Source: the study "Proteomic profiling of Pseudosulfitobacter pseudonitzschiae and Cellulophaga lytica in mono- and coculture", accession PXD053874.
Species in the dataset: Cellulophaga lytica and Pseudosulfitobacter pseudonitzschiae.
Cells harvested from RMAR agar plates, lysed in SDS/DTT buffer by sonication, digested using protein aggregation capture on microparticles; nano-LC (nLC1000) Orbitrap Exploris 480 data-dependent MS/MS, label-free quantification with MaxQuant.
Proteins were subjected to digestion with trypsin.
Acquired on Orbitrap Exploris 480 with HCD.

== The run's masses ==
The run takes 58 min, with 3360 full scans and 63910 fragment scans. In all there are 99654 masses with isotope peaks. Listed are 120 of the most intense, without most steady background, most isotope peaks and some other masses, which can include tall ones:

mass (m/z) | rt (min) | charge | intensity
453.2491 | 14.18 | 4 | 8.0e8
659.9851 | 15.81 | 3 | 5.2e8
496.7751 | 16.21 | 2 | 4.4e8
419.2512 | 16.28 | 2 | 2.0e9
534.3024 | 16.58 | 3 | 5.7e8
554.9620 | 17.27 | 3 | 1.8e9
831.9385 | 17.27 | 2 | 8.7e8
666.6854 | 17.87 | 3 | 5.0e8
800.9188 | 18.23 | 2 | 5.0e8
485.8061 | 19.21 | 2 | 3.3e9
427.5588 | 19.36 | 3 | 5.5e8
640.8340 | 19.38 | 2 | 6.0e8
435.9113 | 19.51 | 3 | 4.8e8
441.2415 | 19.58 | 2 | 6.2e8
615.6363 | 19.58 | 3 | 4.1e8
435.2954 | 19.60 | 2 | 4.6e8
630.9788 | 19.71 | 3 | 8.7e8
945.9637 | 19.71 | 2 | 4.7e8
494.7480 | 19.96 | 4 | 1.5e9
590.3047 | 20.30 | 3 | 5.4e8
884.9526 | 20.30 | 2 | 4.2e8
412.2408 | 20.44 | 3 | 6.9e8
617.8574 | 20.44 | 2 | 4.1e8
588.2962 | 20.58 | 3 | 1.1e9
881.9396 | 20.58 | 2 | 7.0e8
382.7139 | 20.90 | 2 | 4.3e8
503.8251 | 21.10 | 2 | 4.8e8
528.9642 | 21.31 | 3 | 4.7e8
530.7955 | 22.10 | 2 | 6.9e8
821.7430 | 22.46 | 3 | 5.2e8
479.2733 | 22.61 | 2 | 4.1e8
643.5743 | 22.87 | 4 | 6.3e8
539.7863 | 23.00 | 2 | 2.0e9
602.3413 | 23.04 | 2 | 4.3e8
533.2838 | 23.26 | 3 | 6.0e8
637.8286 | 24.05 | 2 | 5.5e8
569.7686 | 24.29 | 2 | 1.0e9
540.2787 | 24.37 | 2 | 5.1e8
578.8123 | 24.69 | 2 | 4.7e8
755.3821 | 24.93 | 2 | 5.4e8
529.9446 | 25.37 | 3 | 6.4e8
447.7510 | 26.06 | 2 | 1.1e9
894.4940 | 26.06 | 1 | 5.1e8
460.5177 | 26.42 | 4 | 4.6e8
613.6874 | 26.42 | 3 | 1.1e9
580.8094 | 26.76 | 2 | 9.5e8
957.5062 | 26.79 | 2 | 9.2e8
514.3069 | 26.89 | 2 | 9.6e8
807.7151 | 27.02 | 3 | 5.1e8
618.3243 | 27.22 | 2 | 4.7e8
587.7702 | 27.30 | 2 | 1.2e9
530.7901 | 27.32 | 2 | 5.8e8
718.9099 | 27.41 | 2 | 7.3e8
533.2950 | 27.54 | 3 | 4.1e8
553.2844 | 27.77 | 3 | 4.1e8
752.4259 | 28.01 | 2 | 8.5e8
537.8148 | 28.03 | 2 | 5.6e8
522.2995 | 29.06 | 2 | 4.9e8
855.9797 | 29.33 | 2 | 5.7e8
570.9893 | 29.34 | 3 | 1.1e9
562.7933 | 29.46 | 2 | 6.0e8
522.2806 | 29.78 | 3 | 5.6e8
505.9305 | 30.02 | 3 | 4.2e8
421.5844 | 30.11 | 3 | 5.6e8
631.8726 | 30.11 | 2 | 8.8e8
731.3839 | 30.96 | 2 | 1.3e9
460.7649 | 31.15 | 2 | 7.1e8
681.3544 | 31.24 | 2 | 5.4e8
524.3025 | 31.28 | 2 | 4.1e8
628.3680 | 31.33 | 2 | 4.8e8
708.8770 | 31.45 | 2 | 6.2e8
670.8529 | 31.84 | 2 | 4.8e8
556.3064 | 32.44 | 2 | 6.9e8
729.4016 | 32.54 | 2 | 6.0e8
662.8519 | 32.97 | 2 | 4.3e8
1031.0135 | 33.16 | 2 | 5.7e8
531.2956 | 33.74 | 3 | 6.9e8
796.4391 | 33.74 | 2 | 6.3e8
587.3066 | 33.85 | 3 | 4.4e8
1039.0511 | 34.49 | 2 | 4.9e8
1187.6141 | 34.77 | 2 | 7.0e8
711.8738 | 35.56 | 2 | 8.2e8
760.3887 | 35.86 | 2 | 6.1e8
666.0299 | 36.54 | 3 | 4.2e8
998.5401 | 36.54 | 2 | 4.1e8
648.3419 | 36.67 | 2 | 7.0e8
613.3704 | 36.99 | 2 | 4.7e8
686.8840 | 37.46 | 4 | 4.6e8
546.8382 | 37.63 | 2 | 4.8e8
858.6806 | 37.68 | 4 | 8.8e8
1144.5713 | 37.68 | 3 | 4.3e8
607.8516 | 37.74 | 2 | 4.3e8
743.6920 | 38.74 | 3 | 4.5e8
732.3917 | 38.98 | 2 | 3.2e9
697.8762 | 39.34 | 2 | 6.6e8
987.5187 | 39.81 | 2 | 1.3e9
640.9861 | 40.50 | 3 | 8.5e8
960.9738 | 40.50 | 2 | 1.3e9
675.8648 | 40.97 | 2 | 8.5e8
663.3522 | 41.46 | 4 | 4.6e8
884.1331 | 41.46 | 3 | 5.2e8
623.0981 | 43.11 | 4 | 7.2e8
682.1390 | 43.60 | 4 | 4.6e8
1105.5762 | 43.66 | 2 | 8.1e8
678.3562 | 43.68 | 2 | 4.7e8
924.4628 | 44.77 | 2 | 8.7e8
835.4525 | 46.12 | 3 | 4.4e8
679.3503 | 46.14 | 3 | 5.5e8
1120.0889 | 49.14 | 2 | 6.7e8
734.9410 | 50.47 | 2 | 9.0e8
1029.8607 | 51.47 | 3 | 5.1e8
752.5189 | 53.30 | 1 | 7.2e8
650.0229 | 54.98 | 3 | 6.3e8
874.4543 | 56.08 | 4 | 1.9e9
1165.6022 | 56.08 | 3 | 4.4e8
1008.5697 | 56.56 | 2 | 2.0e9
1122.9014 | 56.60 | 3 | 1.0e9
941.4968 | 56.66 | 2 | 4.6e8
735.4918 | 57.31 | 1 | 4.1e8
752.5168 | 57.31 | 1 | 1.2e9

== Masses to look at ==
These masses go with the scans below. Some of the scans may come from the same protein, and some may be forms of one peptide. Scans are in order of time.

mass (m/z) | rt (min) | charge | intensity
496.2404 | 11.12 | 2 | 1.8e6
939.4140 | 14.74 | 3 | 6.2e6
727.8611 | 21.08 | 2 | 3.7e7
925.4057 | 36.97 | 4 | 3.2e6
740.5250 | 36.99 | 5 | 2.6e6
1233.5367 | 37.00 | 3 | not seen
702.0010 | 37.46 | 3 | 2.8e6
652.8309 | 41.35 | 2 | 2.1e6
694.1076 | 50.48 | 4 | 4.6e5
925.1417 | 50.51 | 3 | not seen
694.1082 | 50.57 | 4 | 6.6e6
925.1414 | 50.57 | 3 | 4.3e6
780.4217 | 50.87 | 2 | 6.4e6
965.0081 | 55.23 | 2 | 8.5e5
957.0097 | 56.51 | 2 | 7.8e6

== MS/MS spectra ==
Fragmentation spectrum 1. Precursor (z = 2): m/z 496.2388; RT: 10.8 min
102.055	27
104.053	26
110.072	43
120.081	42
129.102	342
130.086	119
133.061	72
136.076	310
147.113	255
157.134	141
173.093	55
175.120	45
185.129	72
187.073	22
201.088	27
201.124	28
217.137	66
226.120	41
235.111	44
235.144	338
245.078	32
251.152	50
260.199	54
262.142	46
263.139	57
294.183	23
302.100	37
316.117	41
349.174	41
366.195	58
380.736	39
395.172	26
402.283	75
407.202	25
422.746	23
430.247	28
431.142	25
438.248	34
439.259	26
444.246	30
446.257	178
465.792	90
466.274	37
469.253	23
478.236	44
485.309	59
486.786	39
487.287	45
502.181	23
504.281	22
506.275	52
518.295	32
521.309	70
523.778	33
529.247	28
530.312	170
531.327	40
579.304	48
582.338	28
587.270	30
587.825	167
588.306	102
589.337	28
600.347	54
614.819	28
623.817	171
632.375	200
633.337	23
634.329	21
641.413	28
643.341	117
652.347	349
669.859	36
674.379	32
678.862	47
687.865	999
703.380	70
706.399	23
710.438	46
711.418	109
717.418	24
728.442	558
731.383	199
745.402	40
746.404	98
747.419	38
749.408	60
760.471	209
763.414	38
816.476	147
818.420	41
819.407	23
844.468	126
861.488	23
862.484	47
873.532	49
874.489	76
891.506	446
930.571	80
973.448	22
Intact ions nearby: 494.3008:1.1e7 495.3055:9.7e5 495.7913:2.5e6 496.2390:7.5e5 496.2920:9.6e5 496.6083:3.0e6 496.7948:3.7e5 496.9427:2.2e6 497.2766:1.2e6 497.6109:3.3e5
Peak annotations: none
Best candidate: not identified
Seems to contain ions of: IAEDEGIKTEVRK/3 at m/z 496.61, with 147.113 -> y(1), 185.129 -> b(2), 402.283 -> y(3), 531.327 -> y(4), 632.375 -> y(5), 760.471 -> y(6), 930.571 -> y(8)

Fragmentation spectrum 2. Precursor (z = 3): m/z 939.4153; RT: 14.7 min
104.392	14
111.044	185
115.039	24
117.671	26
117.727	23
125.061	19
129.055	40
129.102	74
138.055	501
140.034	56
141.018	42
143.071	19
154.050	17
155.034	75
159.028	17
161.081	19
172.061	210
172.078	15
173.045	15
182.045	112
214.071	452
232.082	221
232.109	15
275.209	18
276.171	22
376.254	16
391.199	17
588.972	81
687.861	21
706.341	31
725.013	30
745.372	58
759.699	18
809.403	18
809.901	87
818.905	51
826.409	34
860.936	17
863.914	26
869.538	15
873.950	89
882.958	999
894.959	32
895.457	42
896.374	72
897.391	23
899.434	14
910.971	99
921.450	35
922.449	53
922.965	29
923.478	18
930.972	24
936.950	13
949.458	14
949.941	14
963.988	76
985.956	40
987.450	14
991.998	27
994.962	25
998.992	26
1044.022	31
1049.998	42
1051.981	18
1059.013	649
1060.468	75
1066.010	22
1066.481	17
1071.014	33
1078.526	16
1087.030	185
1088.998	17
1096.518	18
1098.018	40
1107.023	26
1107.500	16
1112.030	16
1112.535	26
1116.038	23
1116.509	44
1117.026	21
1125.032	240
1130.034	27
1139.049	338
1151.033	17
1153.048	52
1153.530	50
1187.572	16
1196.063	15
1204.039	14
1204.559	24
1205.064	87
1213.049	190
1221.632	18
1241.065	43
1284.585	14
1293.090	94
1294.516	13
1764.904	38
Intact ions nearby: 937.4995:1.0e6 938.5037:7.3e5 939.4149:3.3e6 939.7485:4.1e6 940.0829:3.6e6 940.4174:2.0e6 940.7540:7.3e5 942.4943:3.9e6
Peak annotations: none
Best candidate: no reliable match

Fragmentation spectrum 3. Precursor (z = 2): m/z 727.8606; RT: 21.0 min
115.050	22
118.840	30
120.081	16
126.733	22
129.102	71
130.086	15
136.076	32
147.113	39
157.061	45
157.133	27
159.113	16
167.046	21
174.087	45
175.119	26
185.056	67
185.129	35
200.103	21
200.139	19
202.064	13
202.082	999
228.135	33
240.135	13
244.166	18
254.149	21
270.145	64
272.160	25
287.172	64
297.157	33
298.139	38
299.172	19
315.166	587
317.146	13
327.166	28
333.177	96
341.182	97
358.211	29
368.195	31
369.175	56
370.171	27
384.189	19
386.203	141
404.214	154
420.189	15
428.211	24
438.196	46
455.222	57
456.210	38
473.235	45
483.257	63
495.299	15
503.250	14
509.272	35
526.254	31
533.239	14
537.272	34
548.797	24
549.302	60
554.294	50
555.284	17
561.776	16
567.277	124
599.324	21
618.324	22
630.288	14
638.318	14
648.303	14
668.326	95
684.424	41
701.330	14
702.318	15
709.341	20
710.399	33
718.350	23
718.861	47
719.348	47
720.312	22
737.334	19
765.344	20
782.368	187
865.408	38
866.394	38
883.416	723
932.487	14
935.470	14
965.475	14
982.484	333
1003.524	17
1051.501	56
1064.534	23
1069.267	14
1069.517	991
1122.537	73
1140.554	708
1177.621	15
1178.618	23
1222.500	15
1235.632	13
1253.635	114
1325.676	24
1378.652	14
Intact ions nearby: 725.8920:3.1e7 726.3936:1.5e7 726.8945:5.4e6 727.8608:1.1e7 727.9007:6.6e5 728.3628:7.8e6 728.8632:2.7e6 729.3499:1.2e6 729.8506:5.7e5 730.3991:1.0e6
Peak annotations: 147.113 -> y(1), 333.177 -> y(3), 404.214 -> y(4), 567.277 -> y(5), 668.326 -> y(6), 782.368 -> y(7), 883.416 -> y(8), 982.484 -> y(9), 1069.517 -> y(10), 1140.554 -> y(11), 1253.635 -> y(12), 202.082 -> b(2), 315.166 -> b(3), 386.203 -> b(4), 473.235 -> b(5), 1051.501 -> b(10), 1122.537 -> b(11), 129.102 -> y(1)-18, 130.086 -> y(1)-17, 765.344 -> y(7)-17, 865.408 -> y(8)-18, 866.394 -> y(8)-17, 526.254 -> y(10)-18^2, 561.776 -> y(11)-18^2, 1235.632 -> y(12)-18, 185.056 -> b(2)-17, 297.157 -> b(3)-18, 298.139 -> b(3)-17, 368.195 -> b(4)-18, 369.175 -> b(4)-17, 455.222 -> b(5)-18, 456.210 -> b(5)-17, 554.294 -> b(6)-18, 174.087 -> a(2), 287.172 -> a(3), 358.211 -> a(4), 718.861 -> precursor-18^2, 719.348 -> precursor-17^2, 157.133 -> int(LA-28), 185.129 -> int(LA), 200.139 -> int(NL-28), 228.135 -> int(NL), 254.149 -> int(LAS-18), 272.160 -> int(LAS), 299.172 -> int(NLA), 317.146 -> int(TNT), 136.076 -> imm(Y)
Best candidate: SNLASVTNTYAGEK
Confidence: 0.99
Runners-up: nothing close
Source protein: Peptidase M28 (Celly_2073, F0REB9)

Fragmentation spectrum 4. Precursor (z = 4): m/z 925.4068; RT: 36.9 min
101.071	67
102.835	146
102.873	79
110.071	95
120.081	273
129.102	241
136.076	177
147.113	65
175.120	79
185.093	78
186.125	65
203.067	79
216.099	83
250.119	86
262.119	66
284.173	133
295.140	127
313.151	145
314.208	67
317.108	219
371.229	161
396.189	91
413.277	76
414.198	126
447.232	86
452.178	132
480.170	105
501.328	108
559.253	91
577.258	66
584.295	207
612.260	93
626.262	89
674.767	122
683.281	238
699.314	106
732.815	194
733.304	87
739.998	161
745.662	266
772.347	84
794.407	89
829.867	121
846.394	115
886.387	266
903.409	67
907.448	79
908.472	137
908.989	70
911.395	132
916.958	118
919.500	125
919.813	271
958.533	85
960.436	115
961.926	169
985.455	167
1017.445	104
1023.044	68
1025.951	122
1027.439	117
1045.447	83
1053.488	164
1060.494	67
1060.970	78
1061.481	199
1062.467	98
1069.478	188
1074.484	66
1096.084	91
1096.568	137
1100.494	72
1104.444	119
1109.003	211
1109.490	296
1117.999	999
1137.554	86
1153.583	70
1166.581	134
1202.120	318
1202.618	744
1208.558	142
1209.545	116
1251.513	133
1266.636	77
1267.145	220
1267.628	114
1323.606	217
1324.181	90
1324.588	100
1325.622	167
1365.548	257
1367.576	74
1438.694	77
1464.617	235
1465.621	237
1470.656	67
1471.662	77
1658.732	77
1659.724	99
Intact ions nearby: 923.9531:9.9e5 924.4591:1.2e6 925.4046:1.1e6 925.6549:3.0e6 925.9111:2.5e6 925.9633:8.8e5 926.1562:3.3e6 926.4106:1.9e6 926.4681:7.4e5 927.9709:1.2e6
Peak annotations: 147.113 -> y(1), 284.173 -> y(2), 447.232 -> y(3), 584.295 -> y(4), 699.314 -> y(5), 846.394 -> y(6), 960.436 -> y(7), 1061.481 -> y(8), 1208.558 -> y(9), 1470.656 -> y(11), 1658.732 -> y(13), 829.867 -> y(13)^2, 911.395 -> y(14)^2, 961.926 -> y(15)^2, 1025.951 -> y(16)^2, 1069.478 -> y(17)^2, 1117.999 -> y(18)^2, 745.662 -> y(18)^3, 203.067 -> b(2), 317.108 -> b(3), 480.170 -> b(4), 1104.444 -> b(9), 1251.513 -> b(10), 626.262 -> b(10)^2, 1365.548 -> b(11), 683.281 -> b(11)^2, 1464.617 -> b(12), 732.815 -> b(12)^2, 129.102 -> y(1)-18, 1017.445 -> y(16)-17^2, 1060.970 -> y(17)-17^2, 1109.003 -> y(18)-18^2, 1109.490 -> y(18)-17^2, 674.767 -> b(11)-17^2, 772.347 -> b(13)-18^2, 452.178 -> a(4), 185.093 -> int(PS), 216.099 -> int(SQ), 262.119 -> int(FN), 295.140 -> int(PSQ-18), 313.151 -> int(PSQ), 414.198 -> int(PSQT), 101.071 -> imm(Q), 110.071 -> imm(H), 120.081 -> imm(F), 136.076 -> imm(Y), 1465.621 -> b(12) M+1, 1471.662 -> y(11) M+1, 1659.724 -> y(13) M+1
Best candidate: SDNYPFHNEFNVPSQTYSTFDFTNFDHYHK
Confidence: 0.99
Runners-up: nothing close
Source protein: Peptidase M28 (Celly_2073, F0REB9)

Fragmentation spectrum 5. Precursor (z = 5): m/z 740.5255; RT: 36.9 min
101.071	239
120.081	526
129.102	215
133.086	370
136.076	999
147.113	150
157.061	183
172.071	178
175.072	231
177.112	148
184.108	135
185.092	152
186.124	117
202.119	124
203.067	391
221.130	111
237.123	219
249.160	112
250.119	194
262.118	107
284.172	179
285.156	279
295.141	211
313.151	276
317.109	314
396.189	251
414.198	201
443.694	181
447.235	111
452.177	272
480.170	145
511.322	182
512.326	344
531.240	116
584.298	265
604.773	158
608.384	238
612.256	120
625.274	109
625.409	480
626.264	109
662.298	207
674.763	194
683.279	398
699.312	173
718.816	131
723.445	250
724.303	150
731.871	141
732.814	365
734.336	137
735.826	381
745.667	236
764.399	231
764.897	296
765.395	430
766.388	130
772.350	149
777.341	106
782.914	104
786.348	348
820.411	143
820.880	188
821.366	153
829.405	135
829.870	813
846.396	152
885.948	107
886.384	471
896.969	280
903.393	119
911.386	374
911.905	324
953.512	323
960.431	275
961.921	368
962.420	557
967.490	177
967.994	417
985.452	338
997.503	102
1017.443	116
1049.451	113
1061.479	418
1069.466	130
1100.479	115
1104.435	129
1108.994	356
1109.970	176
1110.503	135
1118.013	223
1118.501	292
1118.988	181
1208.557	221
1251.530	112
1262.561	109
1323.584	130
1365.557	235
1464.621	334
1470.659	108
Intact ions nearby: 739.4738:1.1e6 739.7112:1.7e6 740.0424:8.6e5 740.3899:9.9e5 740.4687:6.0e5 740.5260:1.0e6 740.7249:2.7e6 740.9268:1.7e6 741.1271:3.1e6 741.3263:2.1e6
The same neutral mass as scan 4, in a different charge state and at about the same time. Shared peaks include that scan's y(9), y(11), y(13)^2, y(14)^2, y(15)^2, y(17)^2, y(18)^2 and y(18)^3.
Peak annotations: 147.113 -> y(1), 284.172 -> y(2), 447.235 -> y(3), 584.298 -> y(4), 699.312 -> y(5), 846.396 -> y(6), 960.431 -> y(7), 1061.479 -> y(8), 531.240 -> y(8)^2, 1208.557 -> y(9), 604.773 -> y(9)^2, 1323.584 -> y(10), 662.298 -> y(10)^2, 1470.659 -> y(11), 735.826 -> y(11)^2, 786.348 -> y(12)^2, 829.870 -> y(13)^2, 911.386 -> y(14)^2, 961.921 -> y(15)^2, 1069.466 -> y(17)^2, 1118.013 -> y(18)^2, 745.667 -> y(18)^3, 203.067 -> b(2), 317.109 -> b(3), 480.170 -> b(4), 724.303 -> b(6), 1104.435 -> b(9), 1251.530 -> b(10), 626.264 -> b(10)^2, 1365.557 -> b(11), 683.279 -> b(11)^2, 1464.621 -> b(12), 732.814 -> b(12)^2, 129.102 -> y(1)-18, 777.341 -> y(12)-18^2, 821.366 -> y(13)-17^2, 1017.443 -> y(16)-17^2, 1108.994 -> y(18)-18^2, 674.763 -> b(11)-17^2, 175.072 -> a(2), 452.177 -> a(4), 185.092 -> int(PS), 262.118 -> int(FN), 295.141 -> int(PSQ-18), 313.151 -> int(PSQ), 414.198 -> int(PSQT), 625.274 -> int(PFHNE), 101.071 -> imm(Q), 120.081 -> imm(F), 136.076 -> imm(Y), 962.420 -> y(15)^2 M+1
Best candidate: SDNYPFHNEFNVPSQTYSTFDFTNFDHYHK
Confidence: 0.99
Runners-up: nothing close
Source protein: Peptidase M28 (Celly_2073, F0REB9)

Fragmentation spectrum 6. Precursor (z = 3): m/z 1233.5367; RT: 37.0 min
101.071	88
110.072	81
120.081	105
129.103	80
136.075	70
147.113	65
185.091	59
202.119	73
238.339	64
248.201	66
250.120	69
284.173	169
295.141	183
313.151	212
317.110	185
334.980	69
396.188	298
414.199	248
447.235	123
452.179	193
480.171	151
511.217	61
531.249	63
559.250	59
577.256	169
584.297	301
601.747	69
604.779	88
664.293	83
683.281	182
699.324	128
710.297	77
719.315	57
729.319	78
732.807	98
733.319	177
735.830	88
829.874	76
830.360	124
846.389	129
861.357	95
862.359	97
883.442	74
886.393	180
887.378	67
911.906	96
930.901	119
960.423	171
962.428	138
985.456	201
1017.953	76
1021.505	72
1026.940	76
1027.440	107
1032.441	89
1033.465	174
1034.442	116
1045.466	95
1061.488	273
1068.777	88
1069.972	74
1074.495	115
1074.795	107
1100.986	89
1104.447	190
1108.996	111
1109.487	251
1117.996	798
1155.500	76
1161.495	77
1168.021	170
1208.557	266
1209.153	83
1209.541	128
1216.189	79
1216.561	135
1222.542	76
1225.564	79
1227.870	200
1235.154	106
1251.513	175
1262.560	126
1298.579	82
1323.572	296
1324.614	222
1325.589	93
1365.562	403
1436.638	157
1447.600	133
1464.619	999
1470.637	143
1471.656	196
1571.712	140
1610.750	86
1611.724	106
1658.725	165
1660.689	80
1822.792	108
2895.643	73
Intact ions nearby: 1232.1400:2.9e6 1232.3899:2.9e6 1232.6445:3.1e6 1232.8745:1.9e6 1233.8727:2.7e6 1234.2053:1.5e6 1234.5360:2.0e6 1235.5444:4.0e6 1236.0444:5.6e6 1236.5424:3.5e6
Same neutral mass as scan 5, at another charge and at about the same time. The peaks in common include that scan's y(8)^2, y(9), y(9)^2, y(10), y(11), y(11)^2, y(13)^2 and y(18)^2.
Peak annotations: 147.113 -> y(1), 284.173 -> y(2), 447.235 -> y(3), 584.297 -> y(4), 699.324 -> y(5), 846.389 -> y(6), 960.423 -> y(7), 1061.488 -> y(8), 531.249 -> y(8)^2, 1208.557 -> y(9), 604.779 -> y(9)^2, 1323.572 -> y(10), 1470.637 -> y(11), 735.830 -> y(11)^2, 1571.712 -> y(12), 1658.725 -> y(13), 829.874 -> y(13)^2, 1117.996 -> y(18)^2, 317.110 -> b(3), 480.171 -> b(4), 861.357 -> b(7), 1104.447 -> b(9), 1251.513 -> b(10), 1365.562 -> b(11), 683.281 -> b(11)^2, 1464.619 -> b(12), 732.807 -> b(12)^2, 129.103 -> y(1)-18, 1108.996 -> y(18)-18^2, 1109.487 -> y(18)-17^2, 1447.600 -> b(12)-17, 930.901 -> b(16)-17^2, 452.179 -> a(4), 1227.870 -> precursor-17^3, 185.091 -> int(PS), 295.141 -> int(PSQ-18), 313.151 -> int(PSQ), 414.199 -> int(PSQT), 664.293 -> int(PSQTYS), 101.071 -> imm(Q), 110.072 -> imm(H), 120.081 -> imm(F), 136.075 -> imm(Y), 862.359 -> b(7) M+1
Best candidate: SDNYPFHNEFNVPSQTYSTFDFTNFDHYHK
Confidence: 0.99
Runners-up: nothing close
Source protein: Peptidase M28 (Celly_2073, F0REB9)

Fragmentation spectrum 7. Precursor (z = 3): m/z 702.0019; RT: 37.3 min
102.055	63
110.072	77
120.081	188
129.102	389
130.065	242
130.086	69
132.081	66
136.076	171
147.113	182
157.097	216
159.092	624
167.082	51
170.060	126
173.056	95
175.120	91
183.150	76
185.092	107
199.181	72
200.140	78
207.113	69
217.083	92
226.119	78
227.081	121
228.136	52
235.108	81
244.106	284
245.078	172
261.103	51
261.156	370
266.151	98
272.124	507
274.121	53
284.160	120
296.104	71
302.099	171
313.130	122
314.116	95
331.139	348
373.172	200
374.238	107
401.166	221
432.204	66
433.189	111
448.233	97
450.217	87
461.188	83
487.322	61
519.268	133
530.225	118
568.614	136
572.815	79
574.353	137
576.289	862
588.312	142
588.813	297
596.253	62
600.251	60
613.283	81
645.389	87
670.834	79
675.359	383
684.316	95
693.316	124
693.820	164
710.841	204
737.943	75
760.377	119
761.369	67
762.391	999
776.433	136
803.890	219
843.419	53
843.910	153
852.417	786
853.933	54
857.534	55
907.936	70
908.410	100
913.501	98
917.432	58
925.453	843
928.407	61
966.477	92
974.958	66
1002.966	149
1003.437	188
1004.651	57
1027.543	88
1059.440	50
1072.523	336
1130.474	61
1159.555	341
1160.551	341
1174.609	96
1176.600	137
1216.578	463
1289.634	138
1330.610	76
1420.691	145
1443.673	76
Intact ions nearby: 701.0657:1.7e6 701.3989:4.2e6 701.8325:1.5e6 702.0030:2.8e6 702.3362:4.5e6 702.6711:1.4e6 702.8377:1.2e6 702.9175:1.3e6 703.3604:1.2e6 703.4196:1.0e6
Peak annotations: 147.113 -> y(1), 261.156 -> y(2), 374.238 -> y(3), 487.322 -> y(4), 574.353 -> y(5), 645.389 -> y(6), 776.433 -> y(7), 913.501 -> y(8), 1027.543 -> y(9), 1174.609 -> y(10), 1289.634 -> y(11), 1420.691 -> y(12), 710.841 -> y(12)^2, 760.377 -> y(13)^2, 803.890 -> y(14)^2, 852.417 -> y(15)^2, 1002.966 -> y(18)^2, 157.097 -> b(2), 272.124 -> b(3), 401.166 -> b(4), 684.316 -> b(7), 130.086 -> y(1)-17, 843.419 -> y(15)-18^2, 843.910 -> y(15)-17^2, 907.936 -> y(16)-18^2, 908.410 -> y(16)-17^2, 1059.440 -> b(10)-18, 129.102 -> a(2), 373.172 -> a(4), 266.151 -> int(PSV-18), 284.160 -> int(PSV), 302.099 -> int(GDE), 530.225 -> int(PSVMD), 102.055 -> imm(E), 110.072 -> imm(H), 120.081 -> imm(F)
Best candidate: VGDEPSVMDFNHMASLINK
Confidence: 0.99
Runners-up: nothing close
Source protein: Peptidase M28 (Celly_2073, F0REB9)
Likely interfering peptide: WGSFYSVGASWR/2 at m/z 701.83, with 175.120 -> y(1), 244.106 -> b(2), 331.139 -> b(3), 448.233 -> y(3), 519.268 -> y(4), 576.289 -> y(5), 675.359 -> y(6), 762.391 -> y(7), 925.453 -> y(8), 1072.523 -> y(9), 1159.555 -> y(10), 1216.578 -> y(11)

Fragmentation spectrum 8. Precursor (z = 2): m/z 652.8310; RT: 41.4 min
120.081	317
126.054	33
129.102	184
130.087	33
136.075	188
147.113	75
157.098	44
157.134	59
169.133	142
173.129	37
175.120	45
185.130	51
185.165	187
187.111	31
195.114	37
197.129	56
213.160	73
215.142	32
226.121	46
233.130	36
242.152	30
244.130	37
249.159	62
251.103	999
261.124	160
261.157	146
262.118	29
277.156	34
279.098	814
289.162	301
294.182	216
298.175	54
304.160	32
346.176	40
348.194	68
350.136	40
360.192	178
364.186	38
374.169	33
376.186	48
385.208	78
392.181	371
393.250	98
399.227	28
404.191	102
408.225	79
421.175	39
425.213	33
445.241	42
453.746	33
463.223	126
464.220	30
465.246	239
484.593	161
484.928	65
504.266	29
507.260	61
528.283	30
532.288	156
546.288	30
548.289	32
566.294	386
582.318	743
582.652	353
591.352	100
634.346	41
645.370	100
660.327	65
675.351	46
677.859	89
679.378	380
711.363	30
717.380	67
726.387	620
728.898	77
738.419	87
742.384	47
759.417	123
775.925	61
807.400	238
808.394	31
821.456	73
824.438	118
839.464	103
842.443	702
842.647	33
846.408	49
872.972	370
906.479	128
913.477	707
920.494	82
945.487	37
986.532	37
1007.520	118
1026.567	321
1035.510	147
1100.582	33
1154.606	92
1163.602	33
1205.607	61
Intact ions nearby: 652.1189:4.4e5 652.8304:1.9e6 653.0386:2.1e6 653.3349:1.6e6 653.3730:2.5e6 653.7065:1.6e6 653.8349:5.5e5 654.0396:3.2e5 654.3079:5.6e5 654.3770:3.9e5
Peak annotations: 147.113 -> y(1), 261.157 -> y(2), 408.225 -> y(3), 465.246 -> y(4), 566.294 -> y(5), 679.378 -> y(6), 842.443 -> y(7), 913.477 -> y(8), 1026.567 -> y(9), 279.098 -> b(2), 392.181 -> b(3), 463.223 -> b(4), 129.102 -> y(1)-18, 130.087 -> y(1)-17, 244.130 -> y(2)-17, 548.289 -> y(5)-18, 824.438 -> y(7)-18, 374.169 -> b(3)-18, 251.103 -> a(2), 364.186 -> a(3), 157.134 -> int(LA-28), 185.130 -> int(LA), 249.159 -> int(YL-28), 262.118 -> int(FN), 277.156 -> int(YL), 348.194 -> int(YLA), 120.081 -> imm(F), 136.075 -> imm(Y)
Best candidate: DYLAYLTGFNK
Confidence: 0.99
Runners-up: nothing close
Source protein: Peptidase M28 (Celly_2073, F0REB9)

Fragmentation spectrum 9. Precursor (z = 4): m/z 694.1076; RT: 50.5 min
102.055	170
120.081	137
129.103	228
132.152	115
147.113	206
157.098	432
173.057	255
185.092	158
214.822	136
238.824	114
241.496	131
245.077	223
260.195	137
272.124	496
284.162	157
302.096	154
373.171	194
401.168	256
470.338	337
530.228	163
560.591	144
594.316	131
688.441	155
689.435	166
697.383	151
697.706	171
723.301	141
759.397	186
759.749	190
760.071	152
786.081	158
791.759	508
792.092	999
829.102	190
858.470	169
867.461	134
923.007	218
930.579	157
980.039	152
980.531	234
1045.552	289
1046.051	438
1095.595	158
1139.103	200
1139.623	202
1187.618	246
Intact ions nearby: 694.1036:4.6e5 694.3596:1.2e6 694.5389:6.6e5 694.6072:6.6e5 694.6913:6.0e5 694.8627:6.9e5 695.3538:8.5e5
Against scan 7, the neutral mass is about 669.42 Da heavier. Recurring here: that scan's b(2), b(3), b(4) and y(1). Shifted by that mass, divided by the ion's charge: scan 7's y(2) to 930.579 (y(8) here), y(12)^2 to 1045.552 (y(18)^2 here).
Peak annotations: 147.113 -> y(1), 260.195 -> y(2), 470.338 -> y(4), 688.441 -> y(6), 930.579 -> y(8), 980.039 -> y(17)^2, 1045.552 -> y(18)^2, 759.397 -> y(20)^3, 791.759 -> y(21)^3, 157.098 -> b(2), 272.124 -> b(3), 401.168 -> b(4), 129.103 -> a(2), 373.171 -> a(4), 284.162 -> int(PSV), 302.096 -> int(GDE), 530.228 -> int(PSVMD), 102.055 -> imm(E), 120.081 -> imm(F), 792.092 -> y(21)^3 M+1, 1046.051 -> y(18)^2 M+1
Best candidate: VGDEPSVMDFNHMASLINKFAPIIK
Confidence: 0.90
Runners-up: nothing close
Source protein: Peptidase M28 (Celly_2073, F0REB9)

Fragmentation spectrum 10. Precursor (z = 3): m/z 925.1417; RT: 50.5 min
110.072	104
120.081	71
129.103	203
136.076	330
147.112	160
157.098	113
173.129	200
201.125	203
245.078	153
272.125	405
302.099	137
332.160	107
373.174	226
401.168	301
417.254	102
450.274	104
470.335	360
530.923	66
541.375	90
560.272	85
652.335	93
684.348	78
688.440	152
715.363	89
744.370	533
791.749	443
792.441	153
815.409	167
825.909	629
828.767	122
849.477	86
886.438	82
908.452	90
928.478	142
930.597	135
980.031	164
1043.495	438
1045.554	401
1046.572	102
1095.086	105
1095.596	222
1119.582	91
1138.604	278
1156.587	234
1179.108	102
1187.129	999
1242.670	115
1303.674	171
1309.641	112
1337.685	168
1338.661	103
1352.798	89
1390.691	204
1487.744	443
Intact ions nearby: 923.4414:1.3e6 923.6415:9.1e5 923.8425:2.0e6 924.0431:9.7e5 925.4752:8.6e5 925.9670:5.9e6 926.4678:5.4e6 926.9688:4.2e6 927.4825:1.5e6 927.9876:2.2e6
The same neutral mass as scan 9, at another charge and at about the same time. Shared peaks include scan 9's b(2), b(3), b(4), y(1), y(4), y(6), y(17)^2 and y(18)^2.
Peak annotations: 147.112 -> y(1), 470.335 -> y(4), 541.375 -> y(5), 688.440 -> y(6), 980.031 -> y(17)^2, 1045.554 -> y(18)^2, 1095.086 -> y(19)^2, 1138.604 -> y(20)^2, 1187.129 -> y(21)^2, 1337.685 -> y(24)^2, 157.098 -> b(2), 272.125 -> b(3), 401.168 -> b(4), 1043.495 -> b(19)^2, 129.103 -> a(2), 373.174 -> a(4), 245.078 -> int(DE), 302.099 -> int(GDE), 110.072 -> imm(H), 120.081 -> imm(F), 1095.596 -> y(19)^2 M+1
Best candidate: VGDEPSVMDFNHMASLINKFAPIIK
Confidence: 0.99
Runners-up: nothing close
Source protein: Peptidase M28 (Celly_2073, F0REB9)
Likely interfering peptide: SIYPSFIDIYSDFGVK/2 at m/z 925.97, with 201.125 -> b(2), 450.274 -> y(4), 652.335 -> y(6), 928.478 -> y(8), 1156.587 -> y(10), 1390.691 -> y(12), 1487.744 -> y(13)

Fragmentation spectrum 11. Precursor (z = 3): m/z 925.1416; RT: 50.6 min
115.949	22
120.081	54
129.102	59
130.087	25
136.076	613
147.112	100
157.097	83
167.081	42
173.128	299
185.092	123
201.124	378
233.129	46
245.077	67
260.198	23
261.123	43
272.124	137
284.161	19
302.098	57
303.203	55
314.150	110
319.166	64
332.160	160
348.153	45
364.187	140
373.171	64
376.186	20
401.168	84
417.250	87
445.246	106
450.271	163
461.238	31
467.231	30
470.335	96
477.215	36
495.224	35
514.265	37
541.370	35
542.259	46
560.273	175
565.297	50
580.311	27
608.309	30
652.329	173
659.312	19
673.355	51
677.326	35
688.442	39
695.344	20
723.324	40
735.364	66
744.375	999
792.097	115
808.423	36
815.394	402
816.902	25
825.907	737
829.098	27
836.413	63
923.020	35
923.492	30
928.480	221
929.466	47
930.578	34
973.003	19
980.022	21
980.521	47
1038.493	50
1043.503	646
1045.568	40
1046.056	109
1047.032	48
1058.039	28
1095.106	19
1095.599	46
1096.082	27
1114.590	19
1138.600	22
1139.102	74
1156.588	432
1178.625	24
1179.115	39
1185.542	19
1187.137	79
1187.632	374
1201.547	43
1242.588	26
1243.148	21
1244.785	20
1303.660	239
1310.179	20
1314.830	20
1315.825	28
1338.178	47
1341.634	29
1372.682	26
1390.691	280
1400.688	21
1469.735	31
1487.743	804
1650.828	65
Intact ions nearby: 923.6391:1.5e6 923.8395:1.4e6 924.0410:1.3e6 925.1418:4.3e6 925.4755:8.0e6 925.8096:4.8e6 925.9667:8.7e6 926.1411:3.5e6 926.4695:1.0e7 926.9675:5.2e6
Same precursor as scan 10 and at about the same time. The peaks in common include that scan's y(1), y(4), y(5), y(6), y(17)^2, y(18)^2, y(20)^2 and y(21)^2.
Peak annotations: 147.112 -> y(1), 260.198 -> y(2), 470.335 -> y(4), 541.370 -> y(5), 688.442 -> y(6), 930.578 -> y(8), 1314.830 -> y(12), 980.022 -> y(17)^2, 1045.568 -> y(18)^2, 1138.600 -> y(20)^2, 1187.137 -> y(21)^2, 157.097 -> b(2), 272.124 -> b(3), 401.168 -> b(4), 1043.503 -> b(19)^2, 130.087 -> y(1)-17, 1178.625 -> y(21)-17^2, 1243.148 -> y(22)-17^2, 129.102 -> a(2), 373.171 -> a(4), 120.081 -> imm(F), 980.521 -> y(17)^2 M+1, 1315.825 -> y(12) M+1
Best candidate: VGDEPSVMDFNHMASLINKFAPIIK
Confidence: 0.90
Runners-up: nothing close
Source protein: Peptidase M28 (Celly_2073, F0REB9)
Likely interfering peptide: SIYPSFIDIYSDFGVK/2 at m/z 925.97, with 201.124 -> b(2), 303.203 -> y(3), 364.187 -> b(3), 450.271 -> y(4), 461.238 -> b(4), 565.297 -> y(5), 652.329 -> y(6), 695.344 -> b(6), 808.423 -> b(7), 815.394 -> y(7), 928.480 -> y(8), 1156.588 -> y(10), 1303.660 -> y(11), 1390.691 -> y(12), 1487.743 -> y(13)

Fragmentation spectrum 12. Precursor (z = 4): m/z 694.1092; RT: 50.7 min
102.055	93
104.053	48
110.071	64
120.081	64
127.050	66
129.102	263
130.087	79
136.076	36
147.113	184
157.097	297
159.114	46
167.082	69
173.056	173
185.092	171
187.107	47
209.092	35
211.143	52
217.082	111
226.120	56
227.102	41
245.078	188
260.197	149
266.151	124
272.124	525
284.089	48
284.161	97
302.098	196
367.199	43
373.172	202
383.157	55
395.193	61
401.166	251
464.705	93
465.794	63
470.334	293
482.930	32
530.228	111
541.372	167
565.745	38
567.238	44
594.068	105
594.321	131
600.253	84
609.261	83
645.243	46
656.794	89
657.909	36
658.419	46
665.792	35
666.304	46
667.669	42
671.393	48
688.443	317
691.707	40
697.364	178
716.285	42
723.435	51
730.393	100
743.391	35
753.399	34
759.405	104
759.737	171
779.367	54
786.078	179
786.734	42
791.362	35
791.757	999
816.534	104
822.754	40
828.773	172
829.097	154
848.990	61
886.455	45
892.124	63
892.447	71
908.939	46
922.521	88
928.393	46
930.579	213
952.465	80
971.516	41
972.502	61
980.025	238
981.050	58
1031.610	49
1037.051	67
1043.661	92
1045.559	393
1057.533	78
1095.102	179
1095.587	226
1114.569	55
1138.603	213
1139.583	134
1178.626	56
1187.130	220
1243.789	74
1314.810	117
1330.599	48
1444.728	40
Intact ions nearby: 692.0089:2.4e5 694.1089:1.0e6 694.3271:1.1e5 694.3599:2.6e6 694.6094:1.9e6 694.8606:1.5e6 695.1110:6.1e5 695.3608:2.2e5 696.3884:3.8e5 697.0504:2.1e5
Same neutral mass as scan 10, in a different charge state and at about the same time. The peaks in common include that scan's y(4), y(5), y(6), y(17)^2, y(18)^2, y(19)^2, y(20)^2 and y(21)^2.
Peak annotations: 147.113 -> y(1), 260.197 -> y(2), 470.334 -> y(4), 541.372 -> y(5), 688.443 -> y(6), 816.534 -> y(7), 930.579 -> y(8), 465.794 -> y(8)^2, 1043.661 -> y(9), 1243.789 -> y(11), 1314.810 -> y(12), 657.909 -> y(12)^2, 723.435 -> y(13)^2, 848.990 -> y(15)^2, 922.521 -> y(16)^2, 980.025 -> y(17)^2, 1045.559 -> y(18)^2, 697.364 -> y(18)^3, 1095.102 -> y(19)^2, 730.393 -> y(19)^3, 1138.603 -> y(20)^2, 759.405 -> y(20)^3, 1187.130 -> y(21)^2, 791.757 -> y(21)^3, 892.124 -> y(24)^3, 157.097 -> b(2), 272.124 -> b(3), 401.166 -> b(4), 130.087 -> y(1)-17, 971.516 -> y(17)-17^2, 1037.051 -> y(18)-17^2, 1178.626 -> y(21)-17^2, 383.157 -> b(4)-18, 567.238 -> b(6)-18, 666.304 -> b(7)-18, 129.102 -> a(2), 373.172 -> a(4), 159.114 -> int(SV-28), 167.082 -> int(PS-18), 173.056 -> int(GD), 185.092 -> int(PS), 187.107 -> int(SV), 209.092 -> int(EP-18), 211.143 -> int(PI), 217.082 -> int(DE-28), 227.102 -> int(EP), 245.078 -> int(DE), 266.151 -> int(PSV-18), 284.089 -> int(GDE-18), 284.161 -> int(PSV), 302.098 -> int(GDE), 530.228 -> int(PSVMD), 102.055 -> imm(E), 104.053 -> imm(M), 110.071 -> imm(H), 120.081 -> imm(F), 759.737 -> y(20)^3 M+1
Best candidate: VGDEPSVMDFNHMASLINKFAPIIK
Confidence: 0.99
Runners-up: nothing close
Source protein: Peptidase M28 (Celly_2073, F0REB9)

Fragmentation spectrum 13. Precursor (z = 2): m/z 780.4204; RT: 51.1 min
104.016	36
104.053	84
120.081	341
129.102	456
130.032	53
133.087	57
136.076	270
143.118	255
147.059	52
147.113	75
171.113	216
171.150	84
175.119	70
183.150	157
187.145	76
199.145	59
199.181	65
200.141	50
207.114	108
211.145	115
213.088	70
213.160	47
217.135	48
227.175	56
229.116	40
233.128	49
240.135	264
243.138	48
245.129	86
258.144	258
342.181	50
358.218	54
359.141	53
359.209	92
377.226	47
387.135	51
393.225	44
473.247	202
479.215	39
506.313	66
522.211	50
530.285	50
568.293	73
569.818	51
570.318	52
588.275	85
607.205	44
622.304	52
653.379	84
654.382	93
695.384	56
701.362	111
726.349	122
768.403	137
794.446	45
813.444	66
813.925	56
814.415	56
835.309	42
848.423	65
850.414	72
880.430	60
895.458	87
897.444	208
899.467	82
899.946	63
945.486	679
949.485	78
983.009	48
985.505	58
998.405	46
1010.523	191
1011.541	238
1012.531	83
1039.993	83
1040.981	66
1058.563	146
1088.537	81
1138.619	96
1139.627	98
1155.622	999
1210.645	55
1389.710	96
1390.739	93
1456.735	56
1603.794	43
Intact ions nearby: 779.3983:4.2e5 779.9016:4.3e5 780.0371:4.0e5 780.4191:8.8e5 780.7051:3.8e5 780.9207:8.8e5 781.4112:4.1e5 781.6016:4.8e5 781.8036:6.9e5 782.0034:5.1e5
Peak annotations: 175.119 -> y(1), 588.275 -> y(4), 701.362 -> y(5), 848.423 -> y(6), 945.486 -> y(7), 473.247 -> y(7)^2, 1058.563 -> y(8), 1155.622 -> y(9), 1389.710 -> y(11), 171.113 -> b(2), 258.144 -> b(3), 240.135 -> b(3)-18, 143.118 -> a(2), 183.150 -> int(PL-28), 211.145 -> int(PL), 217.135 -> int(FP-28), 245.129 -> int(FP), 120.081 -> imm(F), 136.076 -> imm(Y)
Best candidate: GISFPLPFISYYR
Confidence: 0.99
Runners-up: nothing close
Source protein: DUF6268 domain-containing protein (Celly_3256, F0RF57)

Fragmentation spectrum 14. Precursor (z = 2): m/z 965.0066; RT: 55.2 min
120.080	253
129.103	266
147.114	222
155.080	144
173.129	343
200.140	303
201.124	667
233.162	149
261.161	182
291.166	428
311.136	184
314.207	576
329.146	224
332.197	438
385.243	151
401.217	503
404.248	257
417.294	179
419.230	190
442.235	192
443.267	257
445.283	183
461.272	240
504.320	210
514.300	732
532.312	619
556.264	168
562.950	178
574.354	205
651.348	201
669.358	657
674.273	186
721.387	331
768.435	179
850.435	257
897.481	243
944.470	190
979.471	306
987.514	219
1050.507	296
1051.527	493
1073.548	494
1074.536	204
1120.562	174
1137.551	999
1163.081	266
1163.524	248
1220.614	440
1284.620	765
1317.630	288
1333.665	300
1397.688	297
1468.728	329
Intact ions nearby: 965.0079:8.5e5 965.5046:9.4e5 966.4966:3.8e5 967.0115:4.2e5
Peak annotations: 147.114 -> y(1), 291.166 -> y(3), 404.248 -> y(4), 574.354 -> y(6), 721.387 -> y(7), 850.435 -> y(8), 979.471 -> y(9), 1050.507 -> y(10), 1137.551 -> y(11), 1284.620 -> y(12), 1397.688 -> y(13), 1468.728 -> y(14), 201.124 -> b(2), 314.207 -> b(3), 461.272 -> b(4), 532.312 -> b(5), 129.103 -> y(1)-18, 1073.548 -> y(11)-64, 1220.614 -> y(12)-64, 443.267 -> b(4)-18, 514.300 -> b(5)-18, 173.129 -> a(2), 504.320 -> a(5), 233.162 -> int(IF-28), 261.161 -> int(IF), 332.197 -> int(IFA), 419.230 -> int(ALFS), 445.283 -> int(IIFA), 120.080 -> imm(F)
Best candidate: SIIFALFSAEEM(ox)GLLGSK
Confidence: 0.99
Runners-up: nothing close
Source protein: Peptidase M28 (Celly_2073, F0REB9)

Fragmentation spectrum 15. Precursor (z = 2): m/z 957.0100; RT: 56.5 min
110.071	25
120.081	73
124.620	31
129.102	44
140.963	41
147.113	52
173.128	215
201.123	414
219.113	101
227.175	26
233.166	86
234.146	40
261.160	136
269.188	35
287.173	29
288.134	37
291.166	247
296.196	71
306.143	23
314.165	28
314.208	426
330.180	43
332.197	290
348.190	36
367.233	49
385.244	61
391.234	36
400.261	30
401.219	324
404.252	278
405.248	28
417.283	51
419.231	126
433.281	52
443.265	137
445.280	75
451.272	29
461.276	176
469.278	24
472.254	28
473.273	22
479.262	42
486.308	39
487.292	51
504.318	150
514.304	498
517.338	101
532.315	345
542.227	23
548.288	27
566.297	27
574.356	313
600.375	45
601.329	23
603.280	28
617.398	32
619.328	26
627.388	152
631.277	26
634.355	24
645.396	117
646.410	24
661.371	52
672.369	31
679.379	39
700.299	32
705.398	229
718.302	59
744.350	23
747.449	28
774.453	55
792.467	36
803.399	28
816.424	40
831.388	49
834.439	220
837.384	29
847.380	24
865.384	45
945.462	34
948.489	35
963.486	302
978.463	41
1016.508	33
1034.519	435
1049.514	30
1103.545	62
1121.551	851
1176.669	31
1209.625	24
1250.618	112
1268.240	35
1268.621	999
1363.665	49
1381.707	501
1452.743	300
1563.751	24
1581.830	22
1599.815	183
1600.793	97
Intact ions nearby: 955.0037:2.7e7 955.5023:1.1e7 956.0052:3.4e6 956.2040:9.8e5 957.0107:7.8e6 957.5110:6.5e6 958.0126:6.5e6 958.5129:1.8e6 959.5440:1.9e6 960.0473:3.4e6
Relative to scan 14, this peptide measures about 15.99 Da lighter. Recurring here: that scan's b(2), b(3), b(4), b(5), y(1), y(3), y(4) and y(6). Shifted by that mass: scan 14's y(7) to 705.398, y(8) to 834.439, y(9) to 963.486, y(10) to 1034.519, y(11) to 1121.551.
Peak annotations: 147.113 -> y(1), 234.146 -> y(2), 291.166 -> y(3), 404.252 -> y(4), 517.338 -> y(5), 574.356 -> y(6), 705.398 -> y(7), 834.439 -> y(8), 963.486 -> y(9), 1034.519 -> y(10), 1121.551 -> y(11), 1268.621 -> y(12), 1381.707 -> y(13), 1452.743 -> y(14), 1599.815 -> y(15), 201.123 -> b(2), 314.208 -> b(3), 461.276 -> b(4), 532.315 -> b(5), 645.396 -> b(6), 792.467 -> b(7), 129.102 -> y(1)-18, 816.424 -> y(8)-18, 1016.508 -> y(10)-18, 1103.545 -> y(11)-18, 1250.618 -> y(12)-18, 296.196 -> b(3)-18, 443.265 -> b(4)-18, 514.304 -> b(5)-18, 627.388 -> b(6)-18, 774.453 -> b(7)-18, 173.128 -> a(2), 433.281 -> a(4), 504.318 -> a(5), 617.398 -> a(6), 948.489 -> precursor-17^2, 219.113 -> int(FA), 227.175 -> int(II), 233.166 -> int(IF-28), 261.160 -> int(IF), 288.134 -> int(FSA-18), 306.143 -> int(FSA), 330.180 -> int(LFS-18), 332.197 -> int(IFA), 348.190 -> int(LFS), 419.231 -> int(ALFS), 445.280 -> int(IIFA), 120.081 -> imm(F)
Best candidate: SIIFALFSAEEMGLLGSK
Confidence: 0.99
Runners-up: nothing close
Source protein: Peptidase M28 (Celly_2073, F0REB9)

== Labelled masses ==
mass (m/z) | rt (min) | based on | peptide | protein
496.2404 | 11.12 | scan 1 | not assigned | -
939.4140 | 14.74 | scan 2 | not assigned | -
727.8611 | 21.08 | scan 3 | SNLASVTNTYAGEK | Peptidase M28 (F0REB9)
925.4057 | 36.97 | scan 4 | SDNYPFHNEFNVPSQTYSTFDFTNFDHYHK | Peptidase M28 (F0REB9)
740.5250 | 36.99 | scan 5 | SDNYPFHNEFNVPSQTYSTFDFTNFDHYHK | Peptidase M28 (F0REB9)
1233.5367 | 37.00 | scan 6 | SDNYPFHNEFNVPSQTYSTFDFTNFDHYHK | Peptidase M28 (F0REB9)
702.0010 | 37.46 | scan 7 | VGDEPSVMDFNHMASLINK | Peptidase M28 (F0REB9)
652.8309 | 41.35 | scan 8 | DYLAYLTGFNK | Peptidase M28 (F0REB9)
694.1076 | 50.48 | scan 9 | VGDEPSVMDFNHMASLINKFAPIIK | Peptidase M28 (F0REB9)
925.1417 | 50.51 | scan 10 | VGDEPSVMDFNHMASLINKFAPIIK | Peptidase M28 (F0REB9)
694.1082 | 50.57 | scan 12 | VGDEPSVMDFNHMASLINKFAPIIK | Peptidase M28 (F0REB9)
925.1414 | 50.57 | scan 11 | VGDEPSVMDFNHMASLINKFAPIIK | Peptidase M28 (F0REB9)
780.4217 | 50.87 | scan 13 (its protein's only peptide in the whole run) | GISFPLPFISYYR | DUF6268 domain-containing protein (F0RF57) (rests on one peptide)
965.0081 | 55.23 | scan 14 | SIIFALFSAEEM(ox)GLLGSK | Peptidase M28 (F0REB9)
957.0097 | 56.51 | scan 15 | SIIFALFSAEEMGLLGSK | Peptidase M28 (F0REB9)

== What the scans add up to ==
- Scans 3, 4, 5, 6, 7, 8, 9, 10, 11, 12, 14 and 15: 6 peptides of Peptidase M28 (Celly_2073, F0REB9). These scans cover residues 165-182, 212-236 and 253-307 of its 320 residues.